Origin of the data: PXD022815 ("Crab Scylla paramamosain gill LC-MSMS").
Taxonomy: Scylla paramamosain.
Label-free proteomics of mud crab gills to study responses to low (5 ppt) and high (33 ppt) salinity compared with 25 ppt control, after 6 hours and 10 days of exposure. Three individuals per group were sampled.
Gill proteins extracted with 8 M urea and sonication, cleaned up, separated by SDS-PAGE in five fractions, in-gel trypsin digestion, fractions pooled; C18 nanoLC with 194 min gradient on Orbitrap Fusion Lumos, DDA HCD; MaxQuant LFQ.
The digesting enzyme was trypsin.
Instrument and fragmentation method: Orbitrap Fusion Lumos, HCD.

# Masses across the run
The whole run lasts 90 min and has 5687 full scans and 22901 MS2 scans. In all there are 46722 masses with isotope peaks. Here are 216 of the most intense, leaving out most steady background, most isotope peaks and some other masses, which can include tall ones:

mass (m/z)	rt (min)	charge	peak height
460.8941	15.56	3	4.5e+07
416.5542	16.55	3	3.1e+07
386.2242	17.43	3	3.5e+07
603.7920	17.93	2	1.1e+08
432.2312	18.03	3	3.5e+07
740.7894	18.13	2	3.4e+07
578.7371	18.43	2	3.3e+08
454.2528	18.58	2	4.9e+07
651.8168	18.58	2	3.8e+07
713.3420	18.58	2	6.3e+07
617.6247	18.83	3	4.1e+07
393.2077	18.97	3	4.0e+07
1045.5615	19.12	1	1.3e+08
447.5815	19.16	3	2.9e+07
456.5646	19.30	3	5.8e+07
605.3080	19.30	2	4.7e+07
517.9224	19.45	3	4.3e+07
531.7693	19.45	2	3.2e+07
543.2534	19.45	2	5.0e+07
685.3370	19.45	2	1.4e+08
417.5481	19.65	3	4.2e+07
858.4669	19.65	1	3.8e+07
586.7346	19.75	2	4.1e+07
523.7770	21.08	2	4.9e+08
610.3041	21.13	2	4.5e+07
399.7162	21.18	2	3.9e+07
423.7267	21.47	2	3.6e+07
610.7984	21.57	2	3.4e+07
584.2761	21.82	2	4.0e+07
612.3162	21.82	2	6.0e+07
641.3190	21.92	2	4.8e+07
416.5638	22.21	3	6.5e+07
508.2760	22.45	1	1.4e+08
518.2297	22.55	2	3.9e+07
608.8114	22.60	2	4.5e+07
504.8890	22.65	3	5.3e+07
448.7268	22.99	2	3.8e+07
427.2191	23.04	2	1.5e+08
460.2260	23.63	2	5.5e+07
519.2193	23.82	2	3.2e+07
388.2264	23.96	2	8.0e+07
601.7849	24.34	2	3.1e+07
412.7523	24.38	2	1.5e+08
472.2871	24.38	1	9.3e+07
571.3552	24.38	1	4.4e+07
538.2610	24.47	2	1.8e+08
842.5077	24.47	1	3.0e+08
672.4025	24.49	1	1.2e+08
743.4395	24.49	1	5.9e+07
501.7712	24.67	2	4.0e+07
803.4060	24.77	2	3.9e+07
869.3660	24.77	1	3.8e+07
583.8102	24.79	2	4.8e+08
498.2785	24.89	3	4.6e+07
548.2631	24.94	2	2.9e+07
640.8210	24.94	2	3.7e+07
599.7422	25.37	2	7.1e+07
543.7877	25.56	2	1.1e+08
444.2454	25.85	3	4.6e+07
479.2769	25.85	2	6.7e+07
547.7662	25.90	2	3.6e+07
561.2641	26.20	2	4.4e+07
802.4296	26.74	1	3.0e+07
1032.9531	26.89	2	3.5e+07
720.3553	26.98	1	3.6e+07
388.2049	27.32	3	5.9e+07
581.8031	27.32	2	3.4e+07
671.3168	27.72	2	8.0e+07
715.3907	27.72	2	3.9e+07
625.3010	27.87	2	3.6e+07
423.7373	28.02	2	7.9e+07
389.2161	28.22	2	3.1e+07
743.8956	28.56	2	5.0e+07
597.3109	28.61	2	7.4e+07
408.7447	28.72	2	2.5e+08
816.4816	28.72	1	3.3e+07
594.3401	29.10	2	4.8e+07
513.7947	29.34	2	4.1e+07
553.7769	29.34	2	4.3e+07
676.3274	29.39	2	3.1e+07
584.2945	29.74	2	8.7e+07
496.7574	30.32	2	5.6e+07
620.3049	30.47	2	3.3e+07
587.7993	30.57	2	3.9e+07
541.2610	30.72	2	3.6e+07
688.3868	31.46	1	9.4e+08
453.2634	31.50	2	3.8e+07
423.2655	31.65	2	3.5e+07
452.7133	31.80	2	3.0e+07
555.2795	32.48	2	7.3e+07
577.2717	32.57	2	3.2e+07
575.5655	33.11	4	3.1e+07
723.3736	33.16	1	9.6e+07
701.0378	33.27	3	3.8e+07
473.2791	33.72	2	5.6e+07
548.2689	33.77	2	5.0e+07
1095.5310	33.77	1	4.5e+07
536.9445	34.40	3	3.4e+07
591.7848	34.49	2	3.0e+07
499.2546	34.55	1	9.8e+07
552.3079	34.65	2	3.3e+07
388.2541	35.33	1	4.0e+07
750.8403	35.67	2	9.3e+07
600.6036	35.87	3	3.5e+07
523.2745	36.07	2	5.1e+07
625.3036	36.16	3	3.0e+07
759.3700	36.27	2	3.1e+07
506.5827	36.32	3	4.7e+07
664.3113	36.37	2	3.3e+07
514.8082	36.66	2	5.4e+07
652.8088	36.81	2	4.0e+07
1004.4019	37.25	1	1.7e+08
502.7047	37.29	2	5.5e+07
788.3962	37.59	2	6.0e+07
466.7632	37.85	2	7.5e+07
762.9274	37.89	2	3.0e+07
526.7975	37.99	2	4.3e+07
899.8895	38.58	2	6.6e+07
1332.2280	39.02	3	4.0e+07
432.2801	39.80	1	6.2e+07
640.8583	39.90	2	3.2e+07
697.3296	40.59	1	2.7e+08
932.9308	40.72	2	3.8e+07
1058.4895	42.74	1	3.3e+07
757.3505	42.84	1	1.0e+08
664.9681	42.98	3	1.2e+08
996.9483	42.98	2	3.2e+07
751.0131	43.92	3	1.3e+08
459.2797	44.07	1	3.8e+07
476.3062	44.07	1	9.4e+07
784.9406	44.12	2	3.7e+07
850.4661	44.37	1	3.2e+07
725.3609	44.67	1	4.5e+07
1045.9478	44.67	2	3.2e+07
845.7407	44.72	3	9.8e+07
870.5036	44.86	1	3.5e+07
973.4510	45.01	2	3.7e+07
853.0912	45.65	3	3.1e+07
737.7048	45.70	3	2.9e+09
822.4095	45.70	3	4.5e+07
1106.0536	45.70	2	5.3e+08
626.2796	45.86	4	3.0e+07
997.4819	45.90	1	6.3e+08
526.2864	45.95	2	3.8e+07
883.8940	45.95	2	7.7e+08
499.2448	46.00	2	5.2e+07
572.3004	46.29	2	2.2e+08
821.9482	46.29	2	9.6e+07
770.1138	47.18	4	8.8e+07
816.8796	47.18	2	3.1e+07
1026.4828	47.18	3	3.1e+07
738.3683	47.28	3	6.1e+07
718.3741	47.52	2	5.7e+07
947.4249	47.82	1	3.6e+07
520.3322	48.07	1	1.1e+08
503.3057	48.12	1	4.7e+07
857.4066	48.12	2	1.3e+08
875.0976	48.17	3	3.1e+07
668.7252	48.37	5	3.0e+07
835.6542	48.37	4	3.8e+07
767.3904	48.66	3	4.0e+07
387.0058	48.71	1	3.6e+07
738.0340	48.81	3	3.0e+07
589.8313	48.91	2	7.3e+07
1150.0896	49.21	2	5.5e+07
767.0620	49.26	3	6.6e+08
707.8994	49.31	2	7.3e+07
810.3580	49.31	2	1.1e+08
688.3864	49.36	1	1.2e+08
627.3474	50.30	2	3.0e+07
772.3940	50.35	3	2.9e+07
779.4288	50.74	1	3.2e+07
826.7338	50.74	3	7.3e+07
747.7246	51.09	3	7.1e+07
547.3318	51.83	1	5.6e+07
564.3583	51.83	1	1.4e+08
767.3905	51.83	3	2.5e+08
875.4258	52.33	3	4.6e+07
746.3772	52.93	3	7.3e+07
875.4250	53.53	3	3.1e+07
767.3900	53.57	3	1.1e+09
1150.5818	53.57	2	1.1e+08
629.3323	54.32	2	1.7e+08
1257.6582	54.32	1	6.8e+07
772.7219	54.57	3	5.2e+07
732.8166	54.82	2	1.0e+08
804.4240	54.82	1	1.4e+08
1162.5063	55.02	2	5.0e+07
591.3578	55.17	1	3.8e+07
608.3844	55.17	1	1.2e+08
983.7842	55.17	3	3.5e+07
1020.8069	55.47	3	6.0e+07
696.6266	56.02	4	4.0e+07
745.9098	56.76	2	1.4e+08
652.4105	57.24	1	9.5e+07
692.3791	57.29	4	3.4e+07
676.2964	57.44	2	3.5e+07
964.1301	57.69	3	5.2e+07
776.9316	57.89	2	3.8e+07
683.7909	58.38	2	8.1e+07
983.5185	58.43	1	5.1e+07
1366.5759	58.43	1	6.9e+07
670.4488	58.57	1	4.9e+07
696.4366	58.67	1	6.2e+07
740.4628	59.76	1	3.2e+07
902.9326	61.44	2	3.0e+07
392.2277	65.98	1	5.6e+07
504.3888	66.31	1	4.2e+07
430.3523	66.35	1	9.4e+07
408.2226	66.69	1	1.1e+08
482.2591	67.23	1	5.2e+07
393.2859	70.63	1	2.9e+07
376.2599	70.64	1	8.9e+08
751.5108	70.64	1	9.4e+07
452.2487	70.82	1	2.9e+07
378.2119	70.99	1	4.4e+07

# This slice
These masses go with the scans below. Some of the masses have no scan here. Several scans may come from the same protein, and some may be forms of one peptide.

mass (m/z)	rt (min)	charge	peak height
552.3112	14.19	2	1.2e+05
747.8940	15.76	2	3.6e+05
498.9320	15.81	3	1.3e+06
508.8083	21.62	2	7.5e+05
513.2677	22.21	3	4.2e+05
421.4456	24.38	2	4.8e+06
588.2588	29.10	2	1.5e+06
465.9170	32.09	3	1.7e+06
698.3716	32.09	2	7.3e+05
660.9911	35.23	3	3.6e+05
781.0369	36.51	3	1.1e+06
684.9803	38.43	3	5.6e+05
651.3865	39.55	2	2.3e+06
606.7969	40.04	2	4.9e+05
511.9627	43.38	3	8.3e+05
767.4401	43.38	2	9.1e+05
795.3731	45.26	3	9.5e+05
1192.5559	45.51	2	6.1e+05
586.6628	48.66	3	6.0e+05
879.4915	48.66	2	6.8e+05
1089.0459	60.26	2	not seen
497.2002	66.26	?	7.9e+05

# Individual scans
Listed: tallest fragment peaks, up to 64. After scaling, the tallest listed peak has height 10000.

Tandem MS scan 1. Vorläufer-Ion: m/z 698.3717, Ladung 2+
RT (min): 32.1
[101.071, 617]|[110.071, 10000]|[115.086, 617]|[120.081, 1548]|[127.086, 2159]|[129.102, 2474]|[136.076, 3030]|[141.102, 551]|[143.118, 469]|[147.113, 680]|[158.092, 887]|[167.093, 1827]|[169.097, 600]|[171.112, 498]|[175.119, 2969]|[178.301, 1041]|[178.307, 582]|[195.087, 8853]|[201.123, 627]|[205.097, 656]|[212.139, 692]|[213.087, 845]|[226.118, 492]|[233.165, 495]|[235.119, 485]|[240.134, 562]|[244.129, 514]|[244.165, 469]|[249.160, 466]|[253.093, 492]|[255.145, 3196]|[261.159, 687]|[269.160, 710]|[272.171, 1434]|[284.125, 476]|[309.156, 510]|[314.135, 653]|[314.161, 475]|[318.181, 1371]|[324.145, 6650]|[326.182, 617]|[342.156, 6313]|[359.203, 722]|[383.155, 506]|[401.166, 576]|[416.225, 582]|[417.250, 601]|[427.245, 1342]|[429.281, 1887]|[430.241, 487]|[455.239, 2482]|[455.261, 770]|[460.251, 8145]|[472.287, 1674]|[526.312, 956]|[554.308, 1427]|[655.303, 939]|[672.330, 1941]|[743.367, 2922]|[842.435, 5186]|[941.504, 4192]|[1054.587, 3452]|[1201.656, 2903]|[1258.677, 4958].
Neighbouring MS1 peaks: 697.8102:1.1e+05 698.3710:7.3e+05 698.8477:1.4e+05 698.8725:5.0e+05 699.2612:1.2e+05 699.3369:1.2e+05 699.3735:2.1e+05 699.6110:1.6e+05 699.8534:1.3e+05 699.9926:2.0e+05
Call: HGFLVVAPDTSPR
Estimated confidence: 99%
Alternative assignments: nothing close
Protein: S-formylglutathione hydrolase (O3P69_008535, A0AAW0SKI5)
Annotated peaks: y1+ at 175.119; y2+ at 272.171; y3+ at 359.203; y4+ at 460.251; y6+ at 672.330; y7+ at 743.367; y8+ at 842.435; y9+ at 941.504; y10+ at 1054.587; y11+ at 1201.656; y12+ at 1258.677; b2+ at 195.087; b3+ at 342.156; b4+ at 455.239; b5+ at 554.308; y1-NH3+ at 158.092; y2-NH3+ at 255.145; y6-NH3+ at 655.303; b3-H2O+ at 324.145; a2+ at 167.093; a3+ at 314.161; a4+ at 427.245; a5+ at 526.312; internal AP-CO at 141.102; internal VA-CO at 143.118; internal AP at 169.097; internal VA at 171.112; internal GF at 205.097; internal PD at 213.087; internal FL-CO at 233.165; internal FL at 261.159; internal APD at 284.125; internal PDT at 314.135; internal GFL at 318.181; internal PDTS at 401.166; internal GFLV at 417.250; imm(H) at 110.071; imm(F) at 120.081

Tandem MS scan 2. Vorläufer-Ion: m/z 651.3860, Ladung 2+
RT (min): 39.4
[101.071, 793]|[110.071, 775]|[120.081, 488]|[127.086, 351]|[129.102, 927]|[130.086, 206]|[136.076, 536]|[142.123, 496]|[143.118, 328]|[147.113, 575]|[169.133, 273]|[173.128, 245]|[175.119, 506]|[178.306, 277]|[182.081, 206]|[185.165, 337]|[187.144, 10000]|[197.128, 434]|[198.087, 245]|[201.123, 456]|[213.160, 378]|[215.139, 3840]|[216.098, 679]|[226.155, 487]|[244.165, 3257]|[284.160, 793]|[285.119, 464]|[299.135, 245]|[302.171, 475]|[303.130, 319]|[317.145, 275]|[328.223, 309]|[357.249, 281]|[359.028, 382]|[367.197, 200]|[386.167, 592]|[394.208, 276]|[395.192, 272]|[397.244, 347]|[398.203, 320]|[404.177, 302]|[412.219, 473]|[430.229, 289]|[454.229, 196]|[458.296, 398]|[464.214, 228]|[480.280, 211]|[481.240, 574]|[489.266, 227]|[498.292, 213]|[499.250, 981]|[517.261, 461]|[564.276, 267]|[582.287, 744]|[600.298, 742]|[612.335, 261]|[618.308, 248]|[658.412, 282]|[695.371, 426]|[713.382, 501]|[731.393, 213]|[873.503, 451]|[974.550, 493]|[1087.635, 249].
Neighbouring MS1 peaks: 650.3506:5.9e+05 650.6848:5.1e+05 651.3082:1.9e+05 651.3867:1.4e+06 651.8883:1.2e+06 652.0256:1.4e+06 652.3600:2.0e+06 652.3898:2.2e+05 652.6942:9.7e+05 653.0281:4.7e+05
Call: TIITSQSITIPK
Estimated confidence: 99%
Alternative assignments: nothing close
Protein: Large ribosomal subunit protein uL6 (O3P69_010781, A0AAW0THZ8)
Annotated peaks: y1+ at 147.113; y2+ at 244.165; y3+ at 357.249; y4+ at 458.296; y6+ at 658.412; y8+ at 873.503; y9+ at 974.550; y10+ at 1087.635; b2+ at 215.139; b3+ at 328.223; b7+ at 731.393; y1-H2O+ at 129.102; y1-NH3+ at 130.086; y2-H2O+ at 226.155; b2-H2O+ at 197.128; b5-H2O+ at 498.292; b7-H2O+ at 713.382; a2+ at 187.144; internal SI-CO at 173.128; internal SQ-H2O at 198.087; internal SI at 201.123; internal SQ at 216.098; internal ITS-H2O at 284.160; internal SQS-H2O at 285.119; internal TSQ-H2O at 299.135; internal ITS at 302.171; internal SQS at 303.130; internal TSQ at 317.145; internal TSQS at 404.177; internal ITSQ at 430.229; imm(Q) at 101.071

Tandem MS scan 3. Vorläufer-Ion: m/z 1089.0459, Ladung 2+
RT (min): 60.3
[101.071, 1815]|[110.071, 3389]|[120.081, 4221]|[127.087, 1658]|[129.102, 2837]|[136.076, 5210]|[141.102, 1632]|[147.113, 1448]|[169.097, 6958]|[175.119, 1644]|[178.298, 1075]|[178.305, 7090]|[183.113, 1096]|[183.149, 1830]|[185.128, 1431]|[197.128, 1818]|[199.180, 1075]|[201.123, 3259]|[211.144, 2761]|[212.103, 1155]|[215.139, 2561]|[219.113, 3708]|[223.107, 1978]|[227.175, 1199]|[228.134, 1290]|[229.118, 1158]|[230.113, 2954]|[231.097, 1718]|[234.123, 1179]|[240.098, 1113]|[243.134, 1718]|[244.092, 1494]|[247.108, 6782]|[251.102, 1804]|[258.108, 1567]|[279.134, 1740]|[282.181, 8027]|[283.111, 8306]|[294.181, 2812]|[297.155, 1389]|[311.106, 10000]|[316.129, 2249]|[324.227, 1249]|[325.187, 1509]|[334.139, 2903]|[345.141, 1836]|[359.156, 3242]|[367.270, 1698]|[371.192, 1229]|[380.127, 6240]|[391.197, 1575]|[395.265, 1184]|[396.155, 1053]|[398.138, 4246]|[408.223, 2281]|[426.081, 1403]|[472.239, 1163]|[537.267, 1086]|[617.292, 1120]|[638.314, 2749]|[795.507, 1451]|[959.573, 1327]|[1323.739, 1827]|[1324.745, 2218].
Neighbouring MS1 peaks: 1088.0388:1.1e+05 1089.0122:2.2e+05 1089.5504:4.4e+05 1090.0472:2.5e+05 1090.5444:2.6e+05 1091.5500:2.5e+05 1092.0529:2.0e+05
Call: M(ox)YSYITQELPAIITENFK
Estimated confidence: 90%
Alternative assignments: nothing close
Protein: S-formylglutathione hydrolase (O3P69_008535, A0AAW0SKI5)
Annotated peaks: y1+ at 147.113; y2+ at 294.181; y3+ at 408.223; y4+ at 537.267; y5+ at 638.314; b2+ at 311.106; b3+ at 398.138; y1-H2O+ at 129.102; y3-NH3+ at 391.197; b2-CH4SO+ at 247.108; b3-CH4SO+ at 334.139; b3-H2O+ at 380.127; a2+ at 283.111; internal LPA at 282.181; internal TEN at 345.141; internal TQE at 359.156; internal QEL at 371.192; internal LPAI at 395.265; internal ITQE at 472.239; imm(Q) at 101.071; imm(F) at 120.081; imm(Y) at 136.076

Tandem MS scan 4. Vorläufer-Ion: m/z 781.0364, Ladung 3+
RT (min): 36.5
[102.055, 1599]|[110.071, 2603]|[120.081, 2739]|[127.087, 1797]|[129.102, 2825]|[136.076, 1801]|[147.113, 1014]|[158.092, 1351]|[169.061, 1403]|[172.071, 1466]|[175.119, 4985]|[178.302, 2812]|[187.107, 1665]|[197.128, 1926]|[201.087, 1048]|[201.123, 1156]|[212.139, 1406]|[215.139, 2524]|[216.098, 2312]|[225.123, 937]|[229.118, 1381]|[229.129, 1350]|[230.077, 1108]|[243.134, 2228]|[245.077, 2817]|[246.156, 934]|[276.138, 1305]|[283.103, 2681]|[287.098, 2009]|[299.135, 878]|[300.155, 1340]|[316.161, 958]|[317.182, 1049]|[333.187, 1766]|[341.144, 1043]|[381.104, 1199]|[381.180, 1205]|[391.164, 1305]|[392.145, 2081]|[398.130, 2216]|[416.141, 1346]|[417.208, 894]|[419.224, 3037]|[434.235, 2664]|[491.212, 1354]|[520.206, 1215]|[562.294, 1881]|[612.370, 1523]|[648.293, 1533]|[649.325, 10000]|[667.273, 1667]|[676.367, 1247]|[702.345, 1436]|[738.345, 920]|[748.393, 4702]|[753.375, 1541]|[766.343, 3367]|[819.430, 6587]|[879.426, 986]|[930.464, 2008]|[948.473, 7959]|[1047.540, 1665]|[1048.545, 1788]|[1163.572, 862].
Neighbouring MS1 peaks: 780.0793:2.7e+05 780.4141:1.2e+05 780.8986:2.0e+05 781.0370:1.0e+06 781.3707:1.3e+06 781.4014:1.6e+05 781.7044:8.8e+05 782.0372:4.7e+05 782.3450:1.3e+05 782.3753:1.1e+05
Call: M(ox)KDEFVIEGNDVEAVSQTSAR
Estimated confidence: 99%
Alternative assignments: nothing close
Protein: Large ribosomal subunit protein uL6 (O3P69_010781, A0AAW0THZ8)
Annotated peaks: y1+ at 175.119; y2+ at 246.156; y3+ at 333.187; y4+ at 434.235; y5+ at 562.294; y6+ at 649.325; y7+ at 748.393; y8+ at 819.430; y9+ at 948.473; y10+ at 1047.540; b2+ at 276.138; b3+ at 391.164; b4+ at 520.206; b5+ at 667.273; b6+ at 766.343; b7+ at 879.426; y1-NH3+ at 158.092; y2-NH3+ at 229.129; y3-NH3+ at 316.161; y4-NH3+ at 417.208; y9-H2O+ at 930.464; b2-CH4SO+ at 212.139; b6-CH4SO+ at 702.345; a6+ at 738.345; internal GN at 172.071; internal VS at 187.107; internal EA at 201.087; internal VE-CO at 201.123; internal IE-CO at 215.139; internal SQ at 216.098; internal IE-H2O at 225.123; internal VE at 229.118; internal ND at 230.077; internal IE at 243.134; internal DE at 245.077; internal GND at 287.098; internal IEG at 300.155; internal DEF at 392.145; internal EGND at 416.141; internal DEFV at 491.212; imm(E) at 102.055; imm(F) at 120.081; y10+ M+1 at 1048.545

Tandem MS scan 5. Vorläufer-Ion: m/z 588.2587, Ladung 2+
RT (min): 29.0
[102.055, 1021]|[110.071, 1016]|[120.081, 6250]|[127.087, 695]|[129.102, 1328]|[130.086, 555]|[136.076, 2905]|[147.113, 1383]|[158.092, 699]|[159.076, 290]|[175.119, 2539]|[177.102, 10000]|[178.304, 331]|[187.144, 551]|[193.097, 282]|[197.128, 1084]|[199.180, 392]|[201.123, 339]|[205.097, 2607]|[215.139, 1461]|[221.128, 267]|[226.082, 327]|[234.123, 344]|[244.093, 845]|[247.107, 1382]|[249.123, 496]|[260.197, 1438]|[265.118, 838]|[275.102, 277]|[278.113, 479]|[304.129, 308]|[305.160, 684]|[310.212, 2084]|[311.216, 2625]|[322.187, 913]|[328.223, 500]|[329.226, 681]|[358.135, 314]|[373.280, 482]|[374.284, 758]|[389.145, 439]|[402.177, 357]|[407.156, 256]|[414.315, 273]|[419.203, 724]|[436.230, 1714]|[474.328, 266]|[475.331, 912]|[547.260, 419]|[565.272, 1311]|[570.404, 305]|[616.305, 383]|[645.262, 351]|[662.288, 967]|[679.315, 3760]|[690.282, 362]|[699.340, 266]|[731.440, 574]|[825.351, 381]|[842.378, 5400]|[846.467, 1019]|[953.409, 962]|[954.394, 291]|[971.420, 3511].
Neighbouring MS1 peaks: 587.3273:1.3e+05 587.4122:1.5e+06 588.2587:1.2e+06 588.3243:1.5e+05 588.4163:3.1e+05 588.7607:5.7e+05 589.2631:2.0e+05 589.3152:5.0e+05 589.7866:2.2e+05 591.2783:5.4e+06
Call: GFEYNENFR
Estimated confidence: 99%
Alternative assignments: nothing close
Protein: Ferritin (O3P69_000403, A0AAW0UX55)
Annotated peaks: y1+ at 175.119; y2+ at 322.187; y3+ at 436.230; y4+ at 565.272; y5+ at 679.315; y6+ at 842.378; y7+ at 971.420; b2+ at 205.097; y1-NH3+ at 158.092; y2-NH3+ at 305.160; y3-NH3+ at 419.203; y4-H2O+ at 547.260; y5-NH3+ at 662.288; y6-NH3+ at 825.351; y7-H2O+ at 953.409; y7-NH3+ at 954.394; a2+ at 177.102; internal NE-H2O at 226.082; internal NE at 244.093; internal YN at 278.113; internal NEN at 358.135; internal EYN-H2O at 389.145; internal EYN at 407.156; imm(E) at 102.055; imm(F) at 120.081; imm(Y) at 136.076

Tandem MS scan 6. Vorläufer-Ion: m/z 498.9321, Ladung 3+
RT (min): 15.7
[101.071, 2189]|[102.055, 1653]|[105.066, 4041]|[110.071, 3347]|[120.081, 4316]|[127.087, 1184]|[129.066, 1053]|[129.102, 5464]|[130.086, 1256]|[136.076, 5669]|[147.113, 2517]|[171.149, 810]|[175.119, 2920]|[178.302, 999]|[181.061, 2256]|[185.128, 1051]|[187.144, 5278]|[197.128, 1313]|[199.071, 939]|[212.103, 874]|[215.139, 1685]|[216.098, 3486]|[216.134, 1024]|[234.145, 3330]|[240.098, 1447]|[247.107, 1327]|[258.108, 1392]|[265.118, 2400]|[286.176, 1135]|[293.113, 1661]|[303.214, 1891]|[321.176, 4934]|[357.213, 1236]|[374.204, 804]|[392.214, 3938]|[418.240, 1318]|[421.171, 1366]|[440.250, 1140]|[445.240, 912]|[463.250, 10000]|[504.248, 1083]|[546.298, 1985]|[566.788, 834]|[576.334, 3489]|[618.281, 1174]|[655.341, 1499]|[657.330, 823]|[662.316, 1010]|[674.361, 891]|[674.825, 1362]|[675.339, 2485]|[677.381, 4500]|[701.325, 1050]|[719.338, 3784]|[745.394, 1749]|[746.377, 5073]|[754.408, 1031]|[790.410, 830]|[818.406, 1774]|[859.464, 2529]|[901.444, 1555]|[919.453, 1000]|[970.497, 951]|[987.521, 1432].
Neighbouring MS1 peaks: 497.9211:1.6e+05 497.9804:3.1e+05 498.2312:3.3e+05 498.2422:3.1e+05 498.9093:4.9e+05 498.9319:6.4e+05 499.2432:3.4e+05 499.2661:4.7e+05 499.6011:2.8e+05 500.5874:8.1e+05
Call: KVEM(ox)ASGVTIAASSK
Estimated confidence: 99%
Alternative assignments: nothing close
Protein: Large ribosomal subunit protein uL6 (O3P69_010781, A0AAW0THZ8)
Annotated peaks: y1+ at 147.113; y2+ at 234.145; y3+ at 321.176; y4+ at 392.214; y5+ at 463.250; y6+ at 576.334; y7+ at 677.381; b3+ at 357.213; b4+ at 504.248; b6+ at 662.316; b7+ at 719.338; b8+ at 818.406; b9+ at 919.453; y1-H2O+ at 129.102; y1-NH3+ at 130.086; y2-H2O+ at 216.134; y4-H2O+ at 374.204; y5-H2O+ at 445.240; y14-NH3++ at 675.339; b4-CH4SO+ at 440.250; b7-CH4SO+ at 655.341; b7-H2O+ at 701.325; b8-CH4SO+ at 754.408; b9-H2O+ at 901.444; a8+ at 790.410; internal ASG at 216.098; internal TIA at 286.176; imm(E) at 102.055

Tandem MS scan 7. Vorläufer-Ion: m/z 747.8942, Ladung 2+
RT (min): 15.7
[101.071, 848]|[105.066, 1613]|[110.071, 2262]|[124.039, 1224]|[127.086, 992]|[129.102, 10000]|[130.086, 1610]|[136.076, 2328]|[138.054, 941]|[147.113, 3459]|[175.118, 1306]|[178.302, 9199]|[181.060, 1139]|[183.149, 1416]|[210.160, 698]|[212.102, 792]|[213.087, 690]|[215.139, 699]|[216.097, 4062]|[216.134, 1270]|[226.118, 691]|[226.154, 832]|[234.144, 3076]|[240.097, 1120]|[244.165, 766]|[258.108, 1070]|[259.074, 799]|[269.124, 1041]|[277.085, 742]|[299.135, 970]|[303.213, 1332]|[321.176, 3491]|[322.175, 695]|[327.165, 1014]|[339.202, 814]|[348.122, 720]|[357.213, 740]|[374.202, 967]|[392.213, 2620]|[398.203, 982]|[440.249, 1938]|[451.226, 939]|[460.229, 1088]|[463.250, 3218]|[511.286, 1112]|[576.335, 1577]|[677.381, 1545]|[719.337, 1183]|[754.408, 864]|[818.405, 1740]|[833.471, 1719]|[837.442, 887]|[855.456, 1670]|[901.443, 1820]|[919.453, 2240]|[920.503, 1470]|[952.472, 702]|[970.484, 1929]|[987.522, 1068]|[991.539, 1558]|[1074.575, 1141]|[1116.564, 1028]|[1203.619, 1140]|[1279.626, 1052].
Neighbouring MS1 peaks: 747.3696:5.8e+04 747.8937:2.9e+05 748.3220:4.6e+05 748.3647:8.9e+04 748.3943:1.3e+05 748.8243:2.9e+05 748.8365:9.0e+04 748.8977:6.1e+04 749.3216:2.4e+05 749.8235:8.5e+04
Same neutral mass as scan 6, at another charge and at about the same time. Recurring here: that scan's b9+, y1+, y2+, y3+, y4+, y5+, y6+ and y7+.
Call: KVEM(ox)ASGVTIAASSK
Estimated confidence: 99%
Alternative assignments: nothing close
Protein: Large ribosomal subunit protein uL6 (O3P69_010781, A0AAW0THZ8)
Annotated peaks: y1+ at 147.113; y2+ at 234.144; y3+ at 321.176; y4+ at 392.213; y5+ at 463.250; y6+ at 576.335; y7+ at 677.381; y9+ at 833.471; y10+ at 920.503; y11+ at 991.539; b3+ at 357.213; b7+ at 719.337; b8+ at 818.405; b9+ at 919.453; b9++ at 460.229; y1-H2O+ at 129.102; y1-NH3+ at 130.086; y2-H2O+ at 216.134; y4-H2O+ at 374.202; y12-CH4SO+ at 1074.575; y13-CH4SO+ at 1203.619; b2-H2O+ at 210.160; b3-H2O+ at 339.202; b4-CH4SO+ at 440.249; b5-CH4SO+ at 511.286; b8-CH4SO+ at 754.408; b9-CH4SO+ at 855.456; b9-H2O+ at 901.443; b9-H2O++ at 451.226; internal ASG at 216.097; internal EM(ox)A at 348.122

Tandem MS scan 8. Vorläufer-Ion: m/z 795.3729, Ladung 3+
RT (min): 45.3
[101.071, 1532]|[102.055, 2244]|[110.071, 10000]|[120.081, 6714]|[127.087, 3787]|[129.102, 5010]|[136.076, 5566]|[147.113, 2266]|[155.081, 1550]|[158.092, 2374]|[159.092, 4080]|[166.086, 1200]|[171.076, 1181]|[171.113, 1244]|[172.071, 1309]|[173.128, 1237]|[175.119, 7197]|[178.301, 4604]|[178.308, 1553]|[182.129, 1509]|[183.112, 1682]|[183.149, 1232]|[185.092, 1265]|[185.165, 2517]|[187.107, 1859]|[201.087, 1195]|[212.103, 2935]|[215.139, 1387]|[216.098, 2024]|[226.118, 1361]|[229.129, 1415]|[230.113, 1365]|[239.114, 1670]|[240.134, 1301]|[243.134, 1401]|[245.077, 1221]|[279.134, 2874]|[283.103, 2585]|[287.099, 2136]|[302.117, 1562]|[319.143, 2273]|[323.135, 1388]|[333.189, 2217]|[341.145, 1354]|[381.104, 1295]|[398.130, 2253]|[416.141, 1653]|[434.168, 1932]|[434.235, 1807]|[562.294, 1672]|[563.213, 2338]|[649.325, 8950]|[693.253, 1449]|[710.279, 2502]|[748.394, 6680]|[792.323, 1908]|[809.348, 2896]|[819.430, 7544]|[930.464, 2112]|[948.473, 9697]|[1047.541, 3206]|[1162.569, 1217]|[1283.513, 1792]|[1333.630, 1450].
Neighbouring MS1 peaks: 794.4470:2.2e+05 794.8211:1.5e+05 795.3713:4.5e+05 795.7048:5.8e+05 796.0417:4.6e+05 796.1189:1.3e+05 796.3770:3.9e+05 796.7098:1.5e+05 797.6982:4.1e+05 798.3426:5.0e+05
Against scan 4, the neutral mass is about 43.01 Da heavier. Recurring here: that scan's y3+, y4+, y5+, y6+, y7+, y8+, y9+ and y10+. Moved by the same mass: that scan's b2+ to 319.143, b3+ to 434.168, b4+ to 563.213, b5+ to 710.279, b6+ to 809.348.
Call: M(ox)K(carb)DEFVIEGNDVEAVSQTSAR
Estimated confidence: 85%
Alternative assignments: nothing close
Protein: Large ribosomal subunit protein uL6 (O3P69_010781, A0AAW0THZ8)
Annotated peaks: y1+ at 175.119; y3+ at 333.189; y4+ at 434.235; y5+ at 562.294; y6+ at 649.325; y7+ at 748.394; y8+ at 819.430; y9+ at 948.473; y10+ at 1047.541; y11+ at 1162.569; y13+ at 1333.630; b2+ at 319.143; b3+ at 434.168; b4+ at 563.213; b5+ at 710.279; b6+ at 809.348; y1-NH3+ at 158.092; y2-NH3+ at 229.129; y9-H2O+ at 930.464; b2-NH3+ at 302.117; b5-NH3+ at 693.253; b6-NH3+ at 792.323; internal AV at 171.113; internal GN at 172.071; internal VS at 187.107; internal EA at 201.087; internal QT-H2O at 212.103; internal IE-CO at 215.139; internal SQ at 216.098; internal QT at 230.113; internal IE at 243.134; internal DE at 245.077; internal GND at 287.099; internal EGND at 416.141; imm(Q) at 101.071; imm(E) at 102.055; imm(F) at 120.081

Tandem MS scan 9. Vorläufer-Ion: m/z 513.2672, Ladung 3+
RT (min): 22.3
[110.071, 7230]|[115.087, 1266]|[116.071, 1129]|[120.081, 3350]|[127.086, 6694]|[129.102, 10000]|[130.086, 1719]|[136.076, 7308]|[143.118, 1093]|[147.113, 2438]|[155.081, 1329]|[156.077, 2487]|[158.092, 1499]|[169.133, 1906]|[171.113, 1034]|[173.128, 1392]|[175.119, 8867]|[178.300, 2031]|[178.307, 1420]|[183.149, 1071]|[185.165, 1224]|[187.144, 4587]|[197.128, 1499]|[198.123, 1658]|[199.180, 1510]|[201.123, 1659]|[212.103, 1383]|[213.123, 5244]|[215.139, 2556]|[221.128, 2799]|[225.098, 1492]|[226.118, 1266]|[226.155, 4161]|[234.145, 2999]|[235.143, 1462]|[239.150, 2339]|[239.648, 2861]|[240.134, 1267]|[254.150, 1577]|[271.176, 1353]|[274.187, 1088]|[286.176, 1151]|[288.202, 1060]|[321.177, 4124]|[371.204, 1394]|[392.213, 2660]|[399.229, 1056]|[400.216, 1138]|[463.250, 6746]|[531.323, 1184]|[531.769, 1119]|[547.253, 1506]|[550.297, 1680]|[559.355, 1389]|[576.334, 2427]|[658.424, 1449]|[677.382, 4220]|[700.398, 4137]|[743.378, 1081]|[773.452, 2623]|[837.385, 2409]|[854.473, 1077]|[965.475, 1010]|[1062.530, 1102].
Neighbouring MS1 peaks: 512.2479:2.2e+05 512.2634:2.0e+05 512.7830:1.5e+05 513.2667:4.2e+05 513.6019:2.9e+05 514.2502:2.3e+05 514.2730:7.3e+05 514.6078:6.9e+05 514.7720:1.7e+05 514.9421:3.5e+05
Relative to scan 6, the neutral mass is about 43.01 Da heavier. The peaks in common include scan 6's y1+, y2+, y3+, y4+, y5+, y6+ and y7+. Moved by the same mass: that scan's b3+ to 400.216, b4+ to 547.253.
Call: K(carb)VEM(ox)ASGVTIAASSK
Estimated confidence: 90%
Alternative assignments: nothing close
Protein: Large ribosomal subunit protein uL6 (O3P69_010781, A0AAW0THZ8)
Annotated peaks: y1+ at 147.113; y2+ at 234.145; y3+ at 321.177; y4+ at 392.213; y5+ at 463.250; y6+ at 576.334; y7+ at 677.382; b2+ at 271.176; b3+ at 400.216; b4+ at 547.253; y1-H2O+ at 129.102; y1-NH3+ at 130.086; b2-NH3+ at 254.150; b2-H2O++ at 127.086; internal TIA at 286.176

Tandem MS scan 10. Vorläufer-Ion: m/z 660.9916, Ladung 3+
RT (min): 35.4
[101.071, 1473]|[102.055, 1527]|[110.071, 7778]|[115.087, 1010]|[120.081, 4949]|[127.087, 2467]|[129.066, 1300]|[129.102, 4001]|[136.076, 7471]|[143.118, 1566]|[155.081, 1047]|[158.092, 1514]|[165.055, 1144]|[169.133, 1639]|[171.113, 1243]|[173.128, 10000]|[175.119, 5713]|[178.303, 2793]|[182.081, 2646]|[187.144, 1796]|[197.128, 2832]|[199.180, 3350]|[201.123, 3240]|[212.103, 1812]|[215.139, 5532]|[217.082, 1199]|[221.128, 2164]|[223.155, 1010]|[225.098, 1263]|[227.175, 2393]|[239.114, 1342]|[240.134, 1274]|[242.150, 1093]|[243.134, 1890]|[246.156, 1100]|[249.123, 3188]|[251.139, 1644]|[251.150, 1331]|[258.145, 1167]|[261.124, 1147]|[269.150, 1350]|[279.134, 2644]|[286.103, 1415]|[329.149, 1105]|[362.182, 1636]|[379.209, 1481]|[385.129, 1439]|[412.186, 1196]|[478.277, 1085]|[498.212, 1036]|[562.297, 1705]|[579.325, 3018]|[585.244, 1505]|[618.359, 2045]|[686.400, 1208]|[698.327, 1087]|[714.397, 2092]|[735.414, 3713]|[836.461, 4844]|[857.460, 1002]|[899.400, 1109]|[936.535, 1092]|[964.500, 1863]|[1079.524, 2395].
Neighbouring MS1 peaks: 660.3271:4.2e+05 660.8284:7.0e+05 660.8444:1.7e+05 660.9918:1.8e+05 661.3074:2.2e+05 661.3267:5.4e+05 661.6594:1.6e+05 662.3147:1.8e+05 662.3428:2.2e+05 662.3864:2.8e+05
Call: TVC(cam)SHISNM(ox)VTGVTVGFR
Estimated confidence: 99%
Alternative assignments: nothing close
Protein: Large ribosomal subunit protein uL6 (O3P69_010781, A0AAW0THZ8)
Annotated peaks: y1+ at 175.119; y3+ at 379.209; y4+ at 478.277; y5+ at 579.325; y7+ at 735.414; y8+ at 836.461; b2+ at 201.123; b5+ at 585.244; b6+ at 698.327; b8+ at 899.400; y1-NH3+ at 158.092; y3-NH3+ at 362.182; y5-NH3+ at 562.297; a2+ at 173.128; internal VTG-H2O at 240.134; internal VTG at 258.145; internal C(cam)SH at 385.129; internal C(cam)SHI at 498.212; imm(H) at 110.071; imm(F) at 120.081

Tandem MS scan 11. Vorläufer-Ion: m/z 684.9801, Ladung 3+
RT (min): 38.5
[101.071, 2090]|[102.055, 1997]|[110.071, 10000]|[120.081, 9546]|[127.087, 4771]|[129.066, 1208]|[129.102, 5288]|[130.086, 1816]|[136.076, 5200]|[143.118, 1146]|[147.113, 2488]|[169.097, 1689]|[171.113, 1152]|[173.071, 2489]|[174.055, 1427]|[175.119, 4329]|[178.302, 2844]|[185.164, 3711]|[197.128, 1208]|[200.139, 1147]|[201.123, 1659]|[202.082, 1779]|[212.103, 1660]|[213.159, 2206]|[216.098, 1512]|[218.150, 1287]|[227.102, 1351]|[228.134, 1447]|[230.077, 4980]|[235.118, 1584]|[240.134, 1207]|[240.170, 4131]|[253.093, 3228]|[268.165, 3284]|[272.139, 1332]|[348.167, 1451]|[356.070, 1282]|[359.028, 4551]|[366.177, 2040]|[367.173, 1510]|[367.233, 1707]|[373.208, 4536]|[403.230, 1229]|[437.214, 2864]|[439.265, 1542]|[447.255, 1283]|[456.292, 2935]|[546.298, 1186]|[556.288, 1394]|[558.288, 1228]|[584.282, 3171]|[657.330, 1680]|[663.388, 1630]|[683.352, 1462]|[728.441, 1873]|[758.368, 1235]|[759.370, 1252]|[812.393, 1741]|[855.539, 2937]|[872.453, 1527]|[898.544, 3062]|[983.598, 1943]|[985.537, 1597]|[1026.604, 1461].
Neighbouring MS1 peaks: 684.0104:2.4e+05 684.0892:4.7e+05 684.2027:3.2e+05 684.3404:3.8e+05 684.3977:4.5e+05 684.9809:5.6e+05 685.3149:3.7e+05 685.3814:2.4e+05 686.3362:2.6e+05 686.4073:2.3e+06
Call: HDIAFVEFENEM(ox)QSAAAK
Estimated confidence: 99%
Alternative assignments: nothing close
Protein: RRM domain-containing protein (O3P69_000391, A0AAW0USV2)
Annotated peaks: y1+ at 147.113; y2+ at 218.150; y5+ at 447.255; b2+ at 253.093; b3+ at 366.177; b4+ at 437.214; b5+ at 584.282; b6+ at 683.352; b7+ at 812.393; y1-H2O+ at 129.102; y1-NH3+ at 130.086; y2-H2O+ at 200.139; y2-NH3+ at 201.123; y6-NH3+ at 558.288; b3-H2O+ at 348.167; a5+ at 556.288; imm(Q) at 101.071; imm(E) at 102.055; imm(H) at 110.071; imm(F) at 120.081

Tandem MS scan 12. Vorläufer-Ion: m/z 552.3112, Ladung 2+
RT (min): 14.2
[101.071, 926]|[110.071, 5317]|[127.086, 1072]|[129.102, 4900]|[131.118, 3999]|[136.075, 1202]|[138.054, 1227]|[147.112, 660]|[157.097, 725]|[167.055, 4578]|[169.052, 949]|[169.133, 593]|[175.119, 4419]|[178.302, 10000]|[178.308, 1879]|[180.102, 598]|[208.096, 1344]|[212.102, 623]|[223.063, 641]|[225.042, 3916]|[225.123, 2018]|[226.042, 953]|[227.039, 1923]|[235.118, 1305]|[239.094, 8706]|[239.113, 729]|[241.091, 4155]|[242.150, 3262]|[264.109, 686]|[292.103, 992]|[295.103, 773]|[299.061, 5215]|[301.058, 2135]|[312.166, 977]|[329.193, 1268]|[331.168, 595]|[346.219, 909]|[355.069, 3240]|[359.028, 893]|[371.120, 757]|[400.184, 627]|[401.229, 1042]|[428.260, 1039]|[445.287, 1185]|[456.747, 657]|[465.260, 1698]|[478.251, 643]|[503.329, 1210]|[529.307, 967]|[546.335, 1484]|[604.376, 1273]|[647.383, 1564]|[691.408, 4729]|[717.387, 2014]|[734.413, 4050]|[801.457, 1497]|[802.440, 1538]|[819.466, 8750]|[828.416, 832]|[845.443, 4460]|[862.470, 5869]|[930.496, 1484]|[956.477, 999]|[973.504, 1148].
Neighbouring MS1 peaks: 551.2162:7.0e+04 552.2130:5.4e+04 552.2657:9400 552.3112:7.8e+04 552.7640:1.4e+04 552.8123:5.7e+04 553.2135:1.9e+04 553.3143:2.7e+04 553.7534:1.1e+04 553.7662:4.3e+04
Call: IQQSTTVK(carb)R
Estimated confidence: 90%
Alternative assignments: nothing close
Protein: Large ribosomal subunit protein uL6 (O3P69_010781, A0AAW0THZ8)
Annotated peaks: y1+ at 175.119; y2+ at 346.219; y3+ at 445.287; y4+ at 546.335; y5+ at 647.383; y6+ at 734.413; y7+ at 862.470; b2+ at 242.150; b8++ at 465.260; y2-NH3+ at 329.193; y3-NH3+ at 428.260; y4-NH3+ at 529.307; y6-NH3+ at 717.387; y7-NH3+ at 845.443; y8-NH3+ at 973.504; b2-NH3+ at 225.123; b8-NH3++ at 456.747; imm(Q) at 101.071

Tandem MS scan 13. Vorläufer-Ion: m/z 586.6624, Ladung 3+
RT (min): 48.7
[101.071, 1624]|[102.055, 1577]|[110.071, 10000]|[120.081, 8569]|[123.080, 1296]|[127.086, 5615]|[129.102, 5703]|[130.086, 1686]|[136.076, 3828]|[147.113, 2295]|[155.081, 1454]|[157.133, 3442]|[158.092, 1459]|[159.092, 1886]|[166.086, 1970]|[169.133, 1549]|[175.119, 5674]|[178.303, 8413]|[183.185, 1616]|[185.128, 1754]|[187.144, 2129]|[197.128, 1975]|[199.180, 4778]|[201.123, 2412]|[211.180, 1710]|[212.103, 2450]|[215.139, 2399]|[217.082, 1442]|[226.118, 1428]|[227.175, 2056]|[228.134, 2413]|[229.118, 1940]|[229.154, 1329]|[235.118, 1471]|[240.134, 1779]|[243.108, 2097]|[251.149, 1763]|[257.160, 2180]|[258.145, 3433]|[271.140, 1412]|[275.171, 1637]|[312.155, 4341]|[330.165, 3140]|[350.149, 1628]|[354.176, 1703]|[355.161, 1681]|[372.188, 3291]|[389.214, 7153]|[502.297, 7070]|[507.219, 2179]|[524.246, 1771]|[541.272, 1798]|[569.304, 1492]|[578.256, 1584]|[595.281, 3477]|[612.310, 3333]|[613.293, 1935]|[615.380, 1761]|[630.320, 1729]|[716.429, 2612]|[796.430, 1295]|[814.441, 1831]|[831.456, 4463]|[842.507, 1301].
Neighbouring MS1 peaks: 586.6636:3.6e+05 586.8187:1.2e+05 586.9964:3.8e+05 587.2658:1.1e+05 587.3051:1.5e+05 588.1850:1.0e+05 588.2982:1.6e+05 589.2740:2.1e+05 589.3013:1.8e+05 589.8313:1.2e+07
Call: QTGK(carb)TAIAIDTIINQK
Estimated confidence: 85%
Alternative assignments: nothing close
Protein: ATP synthase subunit alpha (O3P69_017724, A0AAW0SJ94)
Annotated peaks: y1+ at 147.113; y2+ at 275.171; y3+ at 389.214; y4+ at 502.297; y5+ at 615.380; y6+ at 716.429; y7+ at 831.456; b6+ at 630.320; b8+ at 814.441; y1-H2O+ at 129.102; y1-NH3+ at 130.086; y2-H2O+ at 257.160; y2-NH3+ at 258.145; y3-NH3+ at 372.188; b2-H2O+ at 212.103; b5-H2O+ at 541.272; b5-H2O++ at 271.140; b6-H2O+ at 612.310; b6-NH3+ at 613.293; b8-H2O+ at 796.430; a1+ at 101.071; internal IDT-H2O at 312.155; internal IDT at 330.165

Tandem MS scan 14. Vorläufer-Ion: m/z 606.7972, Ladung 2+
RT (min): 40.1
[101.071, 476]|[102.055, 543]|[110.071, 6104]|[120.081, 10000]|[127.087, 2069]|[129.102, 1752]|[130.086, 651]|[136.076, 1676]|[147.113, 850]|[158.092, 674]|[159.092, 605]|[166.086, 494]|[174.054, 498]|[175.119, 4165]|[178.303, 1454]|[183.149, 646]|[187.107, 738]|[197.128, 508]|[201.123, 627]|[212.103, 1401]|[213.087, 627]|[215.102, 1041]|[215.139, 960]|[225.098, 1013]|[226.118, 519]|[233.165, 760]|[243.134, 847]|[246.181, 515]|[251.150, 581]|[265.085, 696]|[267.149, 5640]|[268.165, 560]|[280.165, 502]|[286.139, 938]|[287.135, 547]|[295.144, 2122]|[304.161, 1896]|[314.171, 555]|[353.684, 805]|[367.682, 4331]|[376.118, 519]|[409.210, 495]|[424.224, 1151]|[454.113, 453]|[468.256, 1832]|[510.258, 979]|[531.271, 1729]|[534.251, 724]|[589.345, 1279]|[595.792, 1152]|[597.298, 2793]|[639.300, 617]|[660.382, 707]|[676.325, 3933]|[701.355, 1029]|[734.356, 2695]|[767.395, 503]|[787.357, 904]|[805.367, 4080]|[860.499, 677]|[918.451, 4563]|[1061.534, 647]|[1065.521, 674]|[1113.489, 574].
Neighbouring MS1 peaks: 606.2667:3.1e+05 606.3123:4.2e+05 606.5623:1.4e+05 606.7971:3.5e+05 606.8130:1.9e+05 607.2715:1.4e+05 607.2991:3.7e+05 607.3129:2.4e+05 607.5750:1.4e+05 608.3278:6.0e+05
Call: FFLEAATEER
Estimated confidence: 99%
Alternative assignments: nothing close
Protein: Ferritin (O3P69_000403, A0AAW0UX55)
Annotated peaks: y1+ at 175.119; y2+ at 304.161; y4+ at 534.251; y6+ at 676.325; y7+ at 805.367; y8+ at 918.451; y9+ at 1065.521; b2+ at 295.144; y1-NH3+ at 158.092; y2-NH3+ at 287.135; y7-H2O+ at 787.357; a2+ at 267.149; internal LE-CO at 215.139; internal LE at 243.134; internal LEA at 314.171; imm(E) at 102.055; imm(F) at 120.081

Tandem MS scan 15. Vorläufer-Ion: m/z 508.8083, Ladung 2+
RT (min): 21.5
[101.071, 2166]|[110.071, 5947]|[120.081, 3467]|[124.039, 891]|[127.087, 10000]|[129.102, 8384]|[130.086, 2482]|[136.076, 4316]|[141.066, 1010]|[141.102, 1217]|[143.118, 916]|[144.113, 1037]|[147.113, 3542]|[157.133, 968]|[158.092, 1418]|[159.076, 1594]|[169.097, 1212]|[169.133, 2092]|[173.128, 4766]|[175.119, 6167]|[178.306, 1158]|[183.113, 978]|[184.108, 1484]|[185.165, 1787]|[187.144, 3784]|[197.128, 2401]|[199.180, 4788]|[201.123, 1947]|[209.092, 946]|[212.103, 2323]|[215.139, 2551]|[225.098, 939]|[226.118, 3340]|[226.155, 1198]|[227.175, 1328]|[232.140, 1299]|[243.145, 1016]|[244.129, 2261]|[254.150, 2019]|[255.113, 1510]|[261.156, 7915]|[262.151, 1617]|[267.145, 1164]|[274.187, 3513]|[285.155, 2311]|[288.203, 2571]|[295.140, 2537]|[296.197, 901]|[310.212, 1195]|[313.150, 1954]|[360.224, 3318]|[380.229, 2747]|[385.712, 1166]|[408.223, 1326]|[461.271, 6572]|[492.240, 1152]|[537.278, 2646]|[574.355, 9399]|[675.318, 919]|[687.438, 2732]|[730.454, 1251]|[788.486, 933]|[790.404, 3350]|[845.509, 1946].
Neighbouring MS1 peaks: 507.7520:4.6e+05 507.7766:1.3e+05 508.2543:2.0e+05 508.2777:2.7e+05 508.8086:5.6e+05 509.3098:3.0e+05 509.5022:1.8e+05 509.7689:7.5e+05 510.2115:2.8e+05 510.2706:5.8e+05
Call: K(carb)GTIITVNK
Estimated confidence: 75%
Alternative assignments: (carb)-KGTIITVNK (15%)
Protein: Large ribosomal subunit protein uL6 (O3P69_010781, A0AAW0THZ8)
Annotated peaks under the best match: y1+ at 147.113; y2+ at 261.156; y3+ at 360.224; y4+ at 461.271; y5+ at 574.355; y6+ at 687.438; y7+ at 788.486; y8+ at 845.509; y1-H2O+ at 129.102; y1-NH3+ at 130.086; y2-H2O+ at 243.145; y2-NH3+ at 244.129; b2-NH3+ at 212.103; b3-NH3+ at 313.150; a1+ at 144.113

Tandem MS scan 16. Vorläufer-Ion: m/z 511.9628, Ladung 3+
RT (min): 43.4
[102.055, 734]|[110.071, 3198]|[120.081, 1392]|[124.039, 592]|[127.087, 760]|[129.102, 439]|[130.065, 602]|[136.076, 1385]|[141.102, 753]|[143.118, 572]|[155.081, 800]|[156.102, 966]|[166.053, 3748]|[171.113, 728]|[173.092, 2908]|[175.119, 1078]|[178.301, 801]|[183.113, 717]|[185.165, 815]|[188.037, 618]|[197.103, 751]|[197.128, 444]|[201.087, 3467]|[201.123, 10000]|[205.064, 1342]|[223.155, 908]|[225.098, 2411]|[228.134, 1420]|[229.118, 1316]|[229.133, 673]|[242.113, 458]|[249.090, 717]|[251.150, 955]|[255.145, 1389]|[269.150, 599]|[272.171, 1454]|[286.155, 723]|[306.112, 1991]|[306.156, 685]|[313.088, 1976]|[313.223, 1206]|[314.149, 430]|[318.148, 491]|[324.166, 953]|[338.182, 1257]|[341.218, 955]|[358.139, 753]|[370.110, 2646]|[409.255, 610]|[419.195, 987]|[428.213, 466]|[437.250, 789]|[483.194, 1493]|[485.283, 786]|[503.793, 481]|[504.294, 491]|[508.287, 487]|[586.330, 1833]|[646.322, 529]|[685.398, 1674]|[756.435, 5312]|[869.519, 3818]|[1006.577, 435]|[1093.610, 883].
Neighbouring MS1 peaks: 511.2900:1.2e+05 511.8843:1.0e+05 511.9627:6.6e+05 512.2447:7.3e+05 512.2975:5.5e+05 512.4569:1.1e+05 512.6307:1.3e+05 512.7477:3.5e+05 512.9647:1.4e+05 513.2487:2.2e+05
Call: DIIVSHLAVTNVPR
Estimated confidence: 99%
Alternative assignments: nothing close
Protein: transketolase (O3P69_006009, A0AAW0U555)
Annotated peaks: y1+ at 175.119; y2+ at 272.171; y4+ at 485.283; y5+ at 586.330; y6+ at 685.398; y7+ at 756.435; y8+ at 869.519; y9+ at 1006.577; y9++ at 503.793; y10+ at 1093.610; b2+ at 229.118; y2-NH3+ at 255.145; a2+ at 201.123; internal VSH-H2O at 306.156; internal VSH at 324.166; internal SHL at 338.182; internal IVSH at 437.250; imm(H) at 110.071; y9++ M+1 at 504.294

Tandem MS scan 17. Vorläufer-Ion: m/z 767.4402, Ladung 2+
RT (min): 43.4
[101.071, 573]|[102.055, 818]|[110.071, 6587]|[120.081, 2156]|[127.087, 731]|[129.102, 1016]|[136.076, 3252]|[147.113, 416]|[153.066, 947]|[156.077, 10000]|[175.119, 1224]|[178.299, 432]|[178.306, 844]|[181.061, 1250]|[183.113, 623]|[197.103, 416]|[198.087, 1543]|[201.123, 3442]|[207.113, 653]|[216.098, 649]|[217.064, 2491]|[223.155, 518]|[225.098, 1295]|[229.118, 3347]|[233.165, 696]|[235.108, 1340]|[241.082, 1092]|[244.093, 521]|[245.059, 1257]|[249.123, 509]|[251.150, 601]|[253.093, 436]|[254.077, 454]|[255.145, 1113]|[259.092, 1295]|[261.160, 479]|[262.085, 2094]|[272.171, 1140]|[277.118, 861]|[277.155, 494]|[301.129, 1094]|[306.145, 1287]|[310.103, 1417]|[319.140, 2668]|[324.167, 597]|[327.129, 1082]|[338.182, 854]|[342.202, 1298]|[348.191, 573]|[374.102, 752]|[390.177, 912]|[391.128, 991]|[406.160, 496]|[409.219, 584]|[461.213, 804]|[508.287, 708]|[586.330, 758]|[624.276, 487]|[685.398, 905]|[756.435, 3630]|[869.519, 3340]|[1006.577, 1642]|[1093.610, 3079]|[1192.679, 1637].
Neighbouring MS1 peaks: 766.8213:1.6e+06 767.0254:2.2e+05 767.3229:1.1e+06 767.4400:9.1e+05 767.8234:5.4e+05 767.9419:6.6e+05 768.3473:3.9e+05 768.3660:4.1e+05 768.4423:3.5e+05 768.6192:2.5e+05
The same neutral mass as scan 16, in a different charge state and at about the same time. Shared peaks include scan 16's y1+, y2+, y5+, y6+, y7+, y8+, y9+ and y10+.
Call: DIIVSHLAVTNVPR
Estimated confidence: 99%
Alternative assignments: nothing close
Protein: transketolase (O3P69_006009, A0AAW0U555)
Annotated peaks: y1+ at 175.119; y2+ at 272.171; y5+ at 586.330; y6+ at 685.398; y7+ at 756.435; y8+ at 869.519; y9+ at 1006.577; y10+ at 1093.610; y11+ at 1192.679; b2+ at 229.118; b3+ at 342.202; y2-NH3+ at 255.145; a2+ at 201.123; internal VSH at 324.167; internal SHL at 338.182; internal SHLA at 409.219; imm(H) at 110.071

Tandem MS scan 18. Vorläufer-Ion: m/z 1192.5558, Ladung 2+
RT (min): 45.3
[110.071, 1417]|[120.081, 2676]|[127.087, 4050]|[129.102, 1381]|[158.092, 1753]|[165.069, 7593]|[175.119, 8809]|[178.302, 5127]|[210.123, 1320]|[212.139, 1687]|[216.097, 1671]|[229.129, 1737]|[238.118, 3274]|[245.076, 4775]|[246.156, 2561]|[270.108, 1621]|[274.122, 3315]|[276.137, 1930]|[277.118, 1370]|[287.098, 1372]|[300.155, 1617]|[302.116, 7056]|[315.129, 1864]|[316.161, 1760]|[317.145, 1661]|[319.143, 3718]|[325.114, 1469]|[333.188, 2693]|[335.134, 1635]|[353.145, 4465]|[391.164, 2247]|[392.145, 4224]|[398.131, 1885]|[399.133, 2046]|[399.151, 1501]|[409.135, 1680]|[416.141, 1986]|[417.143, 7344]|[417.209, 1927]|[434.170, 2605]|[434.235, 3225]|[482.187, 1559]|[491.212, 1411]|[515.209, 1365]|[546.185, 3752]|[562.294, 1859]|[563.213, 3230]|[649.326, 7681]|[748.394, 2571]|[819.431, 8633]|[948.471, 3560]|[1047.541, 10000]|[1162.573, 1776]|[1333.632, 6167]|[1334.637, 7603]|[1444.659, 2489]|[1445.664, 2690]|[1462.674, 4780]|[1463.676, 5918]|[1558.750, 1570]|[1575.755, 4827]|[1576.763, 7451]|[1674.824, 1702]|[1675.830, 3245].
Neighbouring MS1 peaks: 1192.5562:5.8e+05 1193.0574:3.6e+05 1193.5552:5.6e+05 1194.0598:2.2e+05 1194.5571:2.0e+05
Same neutral mass as scan 8, in a different charge state and at about the same time. The peaks in common include that scan's y5+, y6+, y7+, y8+, y9+, y10+, y11+ and y13+.
Call: M(ox)K(carb)DEFVIEGNDVEAVSQTSAR
Estimated confidence: 85%
Alternative assignments: (carb)-M(ox)KDEFVIEGNDVEAVSQTSAR (5%)
Protein: Large ribosomal subunit protein uL6 (O3P69_010781, A0AAW0THZ8)
Annotated peaks under the best match: y1+ at 175.119; y2+ at 246.156; y3+ at 333.188; y4+ at 434.235; y5+ at 562.294; y6+ at 649.326; y7+ at 748.394; y8+ at 819.431; y9+ at 948.471; y10+ at 1047.541; y11+ at 1162.573; y13+ at 1333.632; y14+ at 1462.674; y15+ at 1575.755; y16+ at 1674.824; b2+ at 319.143; b3+ at 434.170; b4+ at 563.213; y1-NH3+ at 158.092; y2-NH3+ at 229.129; y3-NH3+ at 316.161; y4-NH3+ at 417.209; y14-H2O+ at 1444.659; b2-NH3+ at 302.116; b3-NH3+ at 417.143; b4-NH3+ at 546.185; internal SQ at 216.097; internal DE at 245.076; internal EF at 277.118; internal GND at 287.098; internal IEG at 300.155; internal SQT at 317.145; internal DEF at 392.145; internal EGND at 416.141; internal DEFV at 491.212; imm(F) at 120.081; y13+ M+1 at 1334.637; y14-H2O+ M+1 at 1445.664; y14+ M+1 at 1463.676; y15+ M+1 at 1576.763; y16+ M+1 at 1675.830

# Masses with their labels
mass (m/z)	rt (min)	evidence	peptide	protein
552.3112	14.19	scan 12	IQQSTTVK(carb)R	Large ribosomal subunit protein uL6 (A0AAW0THZ8)
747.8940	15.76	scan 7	KVEM(ox)ASGVTIAASSK	Large ribosomal subunit protein uL6 (A0AAW0THZ8)
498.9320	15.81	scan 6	KVEM(ox)ASGVTIAASSK	Large ribosomal subunit protein uL6 (A0AAW0THZ8)
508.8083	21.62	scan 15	K(carb)GTIITVNK (site uncertain)	Large ribosomal subunit protein uL6 (A0AAW0THZ8)
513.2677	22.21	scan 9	K(carb)VEM(ox)ASGVTIAASSK	Large ribosomal subunit protein uL6 (A0AAW0THZ8)
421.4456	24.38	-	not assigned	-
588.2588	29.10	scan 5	GFEYNENFR	Ferritin (A0AAW0UX55)
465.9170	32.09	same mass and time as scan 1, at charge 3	HGFLVVAPDTSPR	S-formylglutathione hydrolase (A0AAW0SKI5)
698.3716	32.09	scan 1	HGFLVVAPDTSPR	S-formylglutathione hydrolase (A0AAW0SKI5)
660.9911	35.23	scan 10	TVC(cam)SHISNM(ox)VTGVTVGFR	Large ribosomal subunit protein uL6 (A0AAW0THZ8)
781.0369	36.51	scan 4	M(ox)KDEFVIEGNDVEAVSQTSAR	Large ribosomal subunit protein uL6 (A0AAW0THZ8)
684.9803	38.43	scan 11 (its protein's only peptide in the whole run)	HDIAFVEFENEM(ox)QSAAAK	RRM domain-containing protein (A0AAW0USV2) (rests on one peptide)
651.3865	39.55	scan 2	TIITSQSITIPK	Large ribosomal subunit protein uL6 (A0AAW0THZ8)
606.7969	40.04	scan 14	FFLEAATEER	Ferritin (A0AAW0UX55)
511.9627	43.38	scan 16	DIIVSHLAVTNVPR	transketolase (A0AAW0U555)
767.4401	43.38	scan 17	DIIVSHLAVTNVPR	transketolase (A0AAW0U555)
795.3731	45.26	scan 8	M(ox)K(carb)DEFVIEGNDVEAVSQTSAR	Large ribosomal subunit protein uL6 (A0AAW0THZ8)
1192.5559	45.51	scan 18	M(ox)K(carb)DEFVIEGNDVEAVSQTSAR (site uncertain)	Large ribosomal subunit protein uL6 (A0AAW0THZ8)
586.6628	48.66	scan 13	QTGK(carb)TAIAIDTIINQK	ATP synthase subunit alpha (A0AAW0SJ94)
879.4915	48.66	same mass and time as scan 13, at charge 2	QTGK(carb)TAIAIDTIINQK	ATP synthase subunit alpha (A0AAW0SJ94)
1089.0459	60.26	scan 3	M(ox)YSYITQELPAIITENFK	S-formylglutathione hydrolase (A0AAW0SKI5)
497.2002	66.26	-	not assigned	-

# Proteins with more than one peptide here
- Scans 1 and 3: 2 peptides of S-formylglutathione hydrolase (O3P69_008535, A0AAW0SKI5). These scans cover residues 106-118 and 152-169 of its 315 residues.
- Scans 2, 4, 6, 7, 8, 9, 10, 12, 15 and 18: 6 peptides of Large ribosomal subunit protein uL6 (O3P69_010781, A0AAW0THZ8). These scans cover residues 44-55, 93-101, 114-131 and 167-211 of its 233 residues.
- Scans 5 and 14: 2 peptides of Ferritin (O3P69_000403, A0AAW0UX55). These scans cover residues 103-112 and 126-134 of its 249 residues.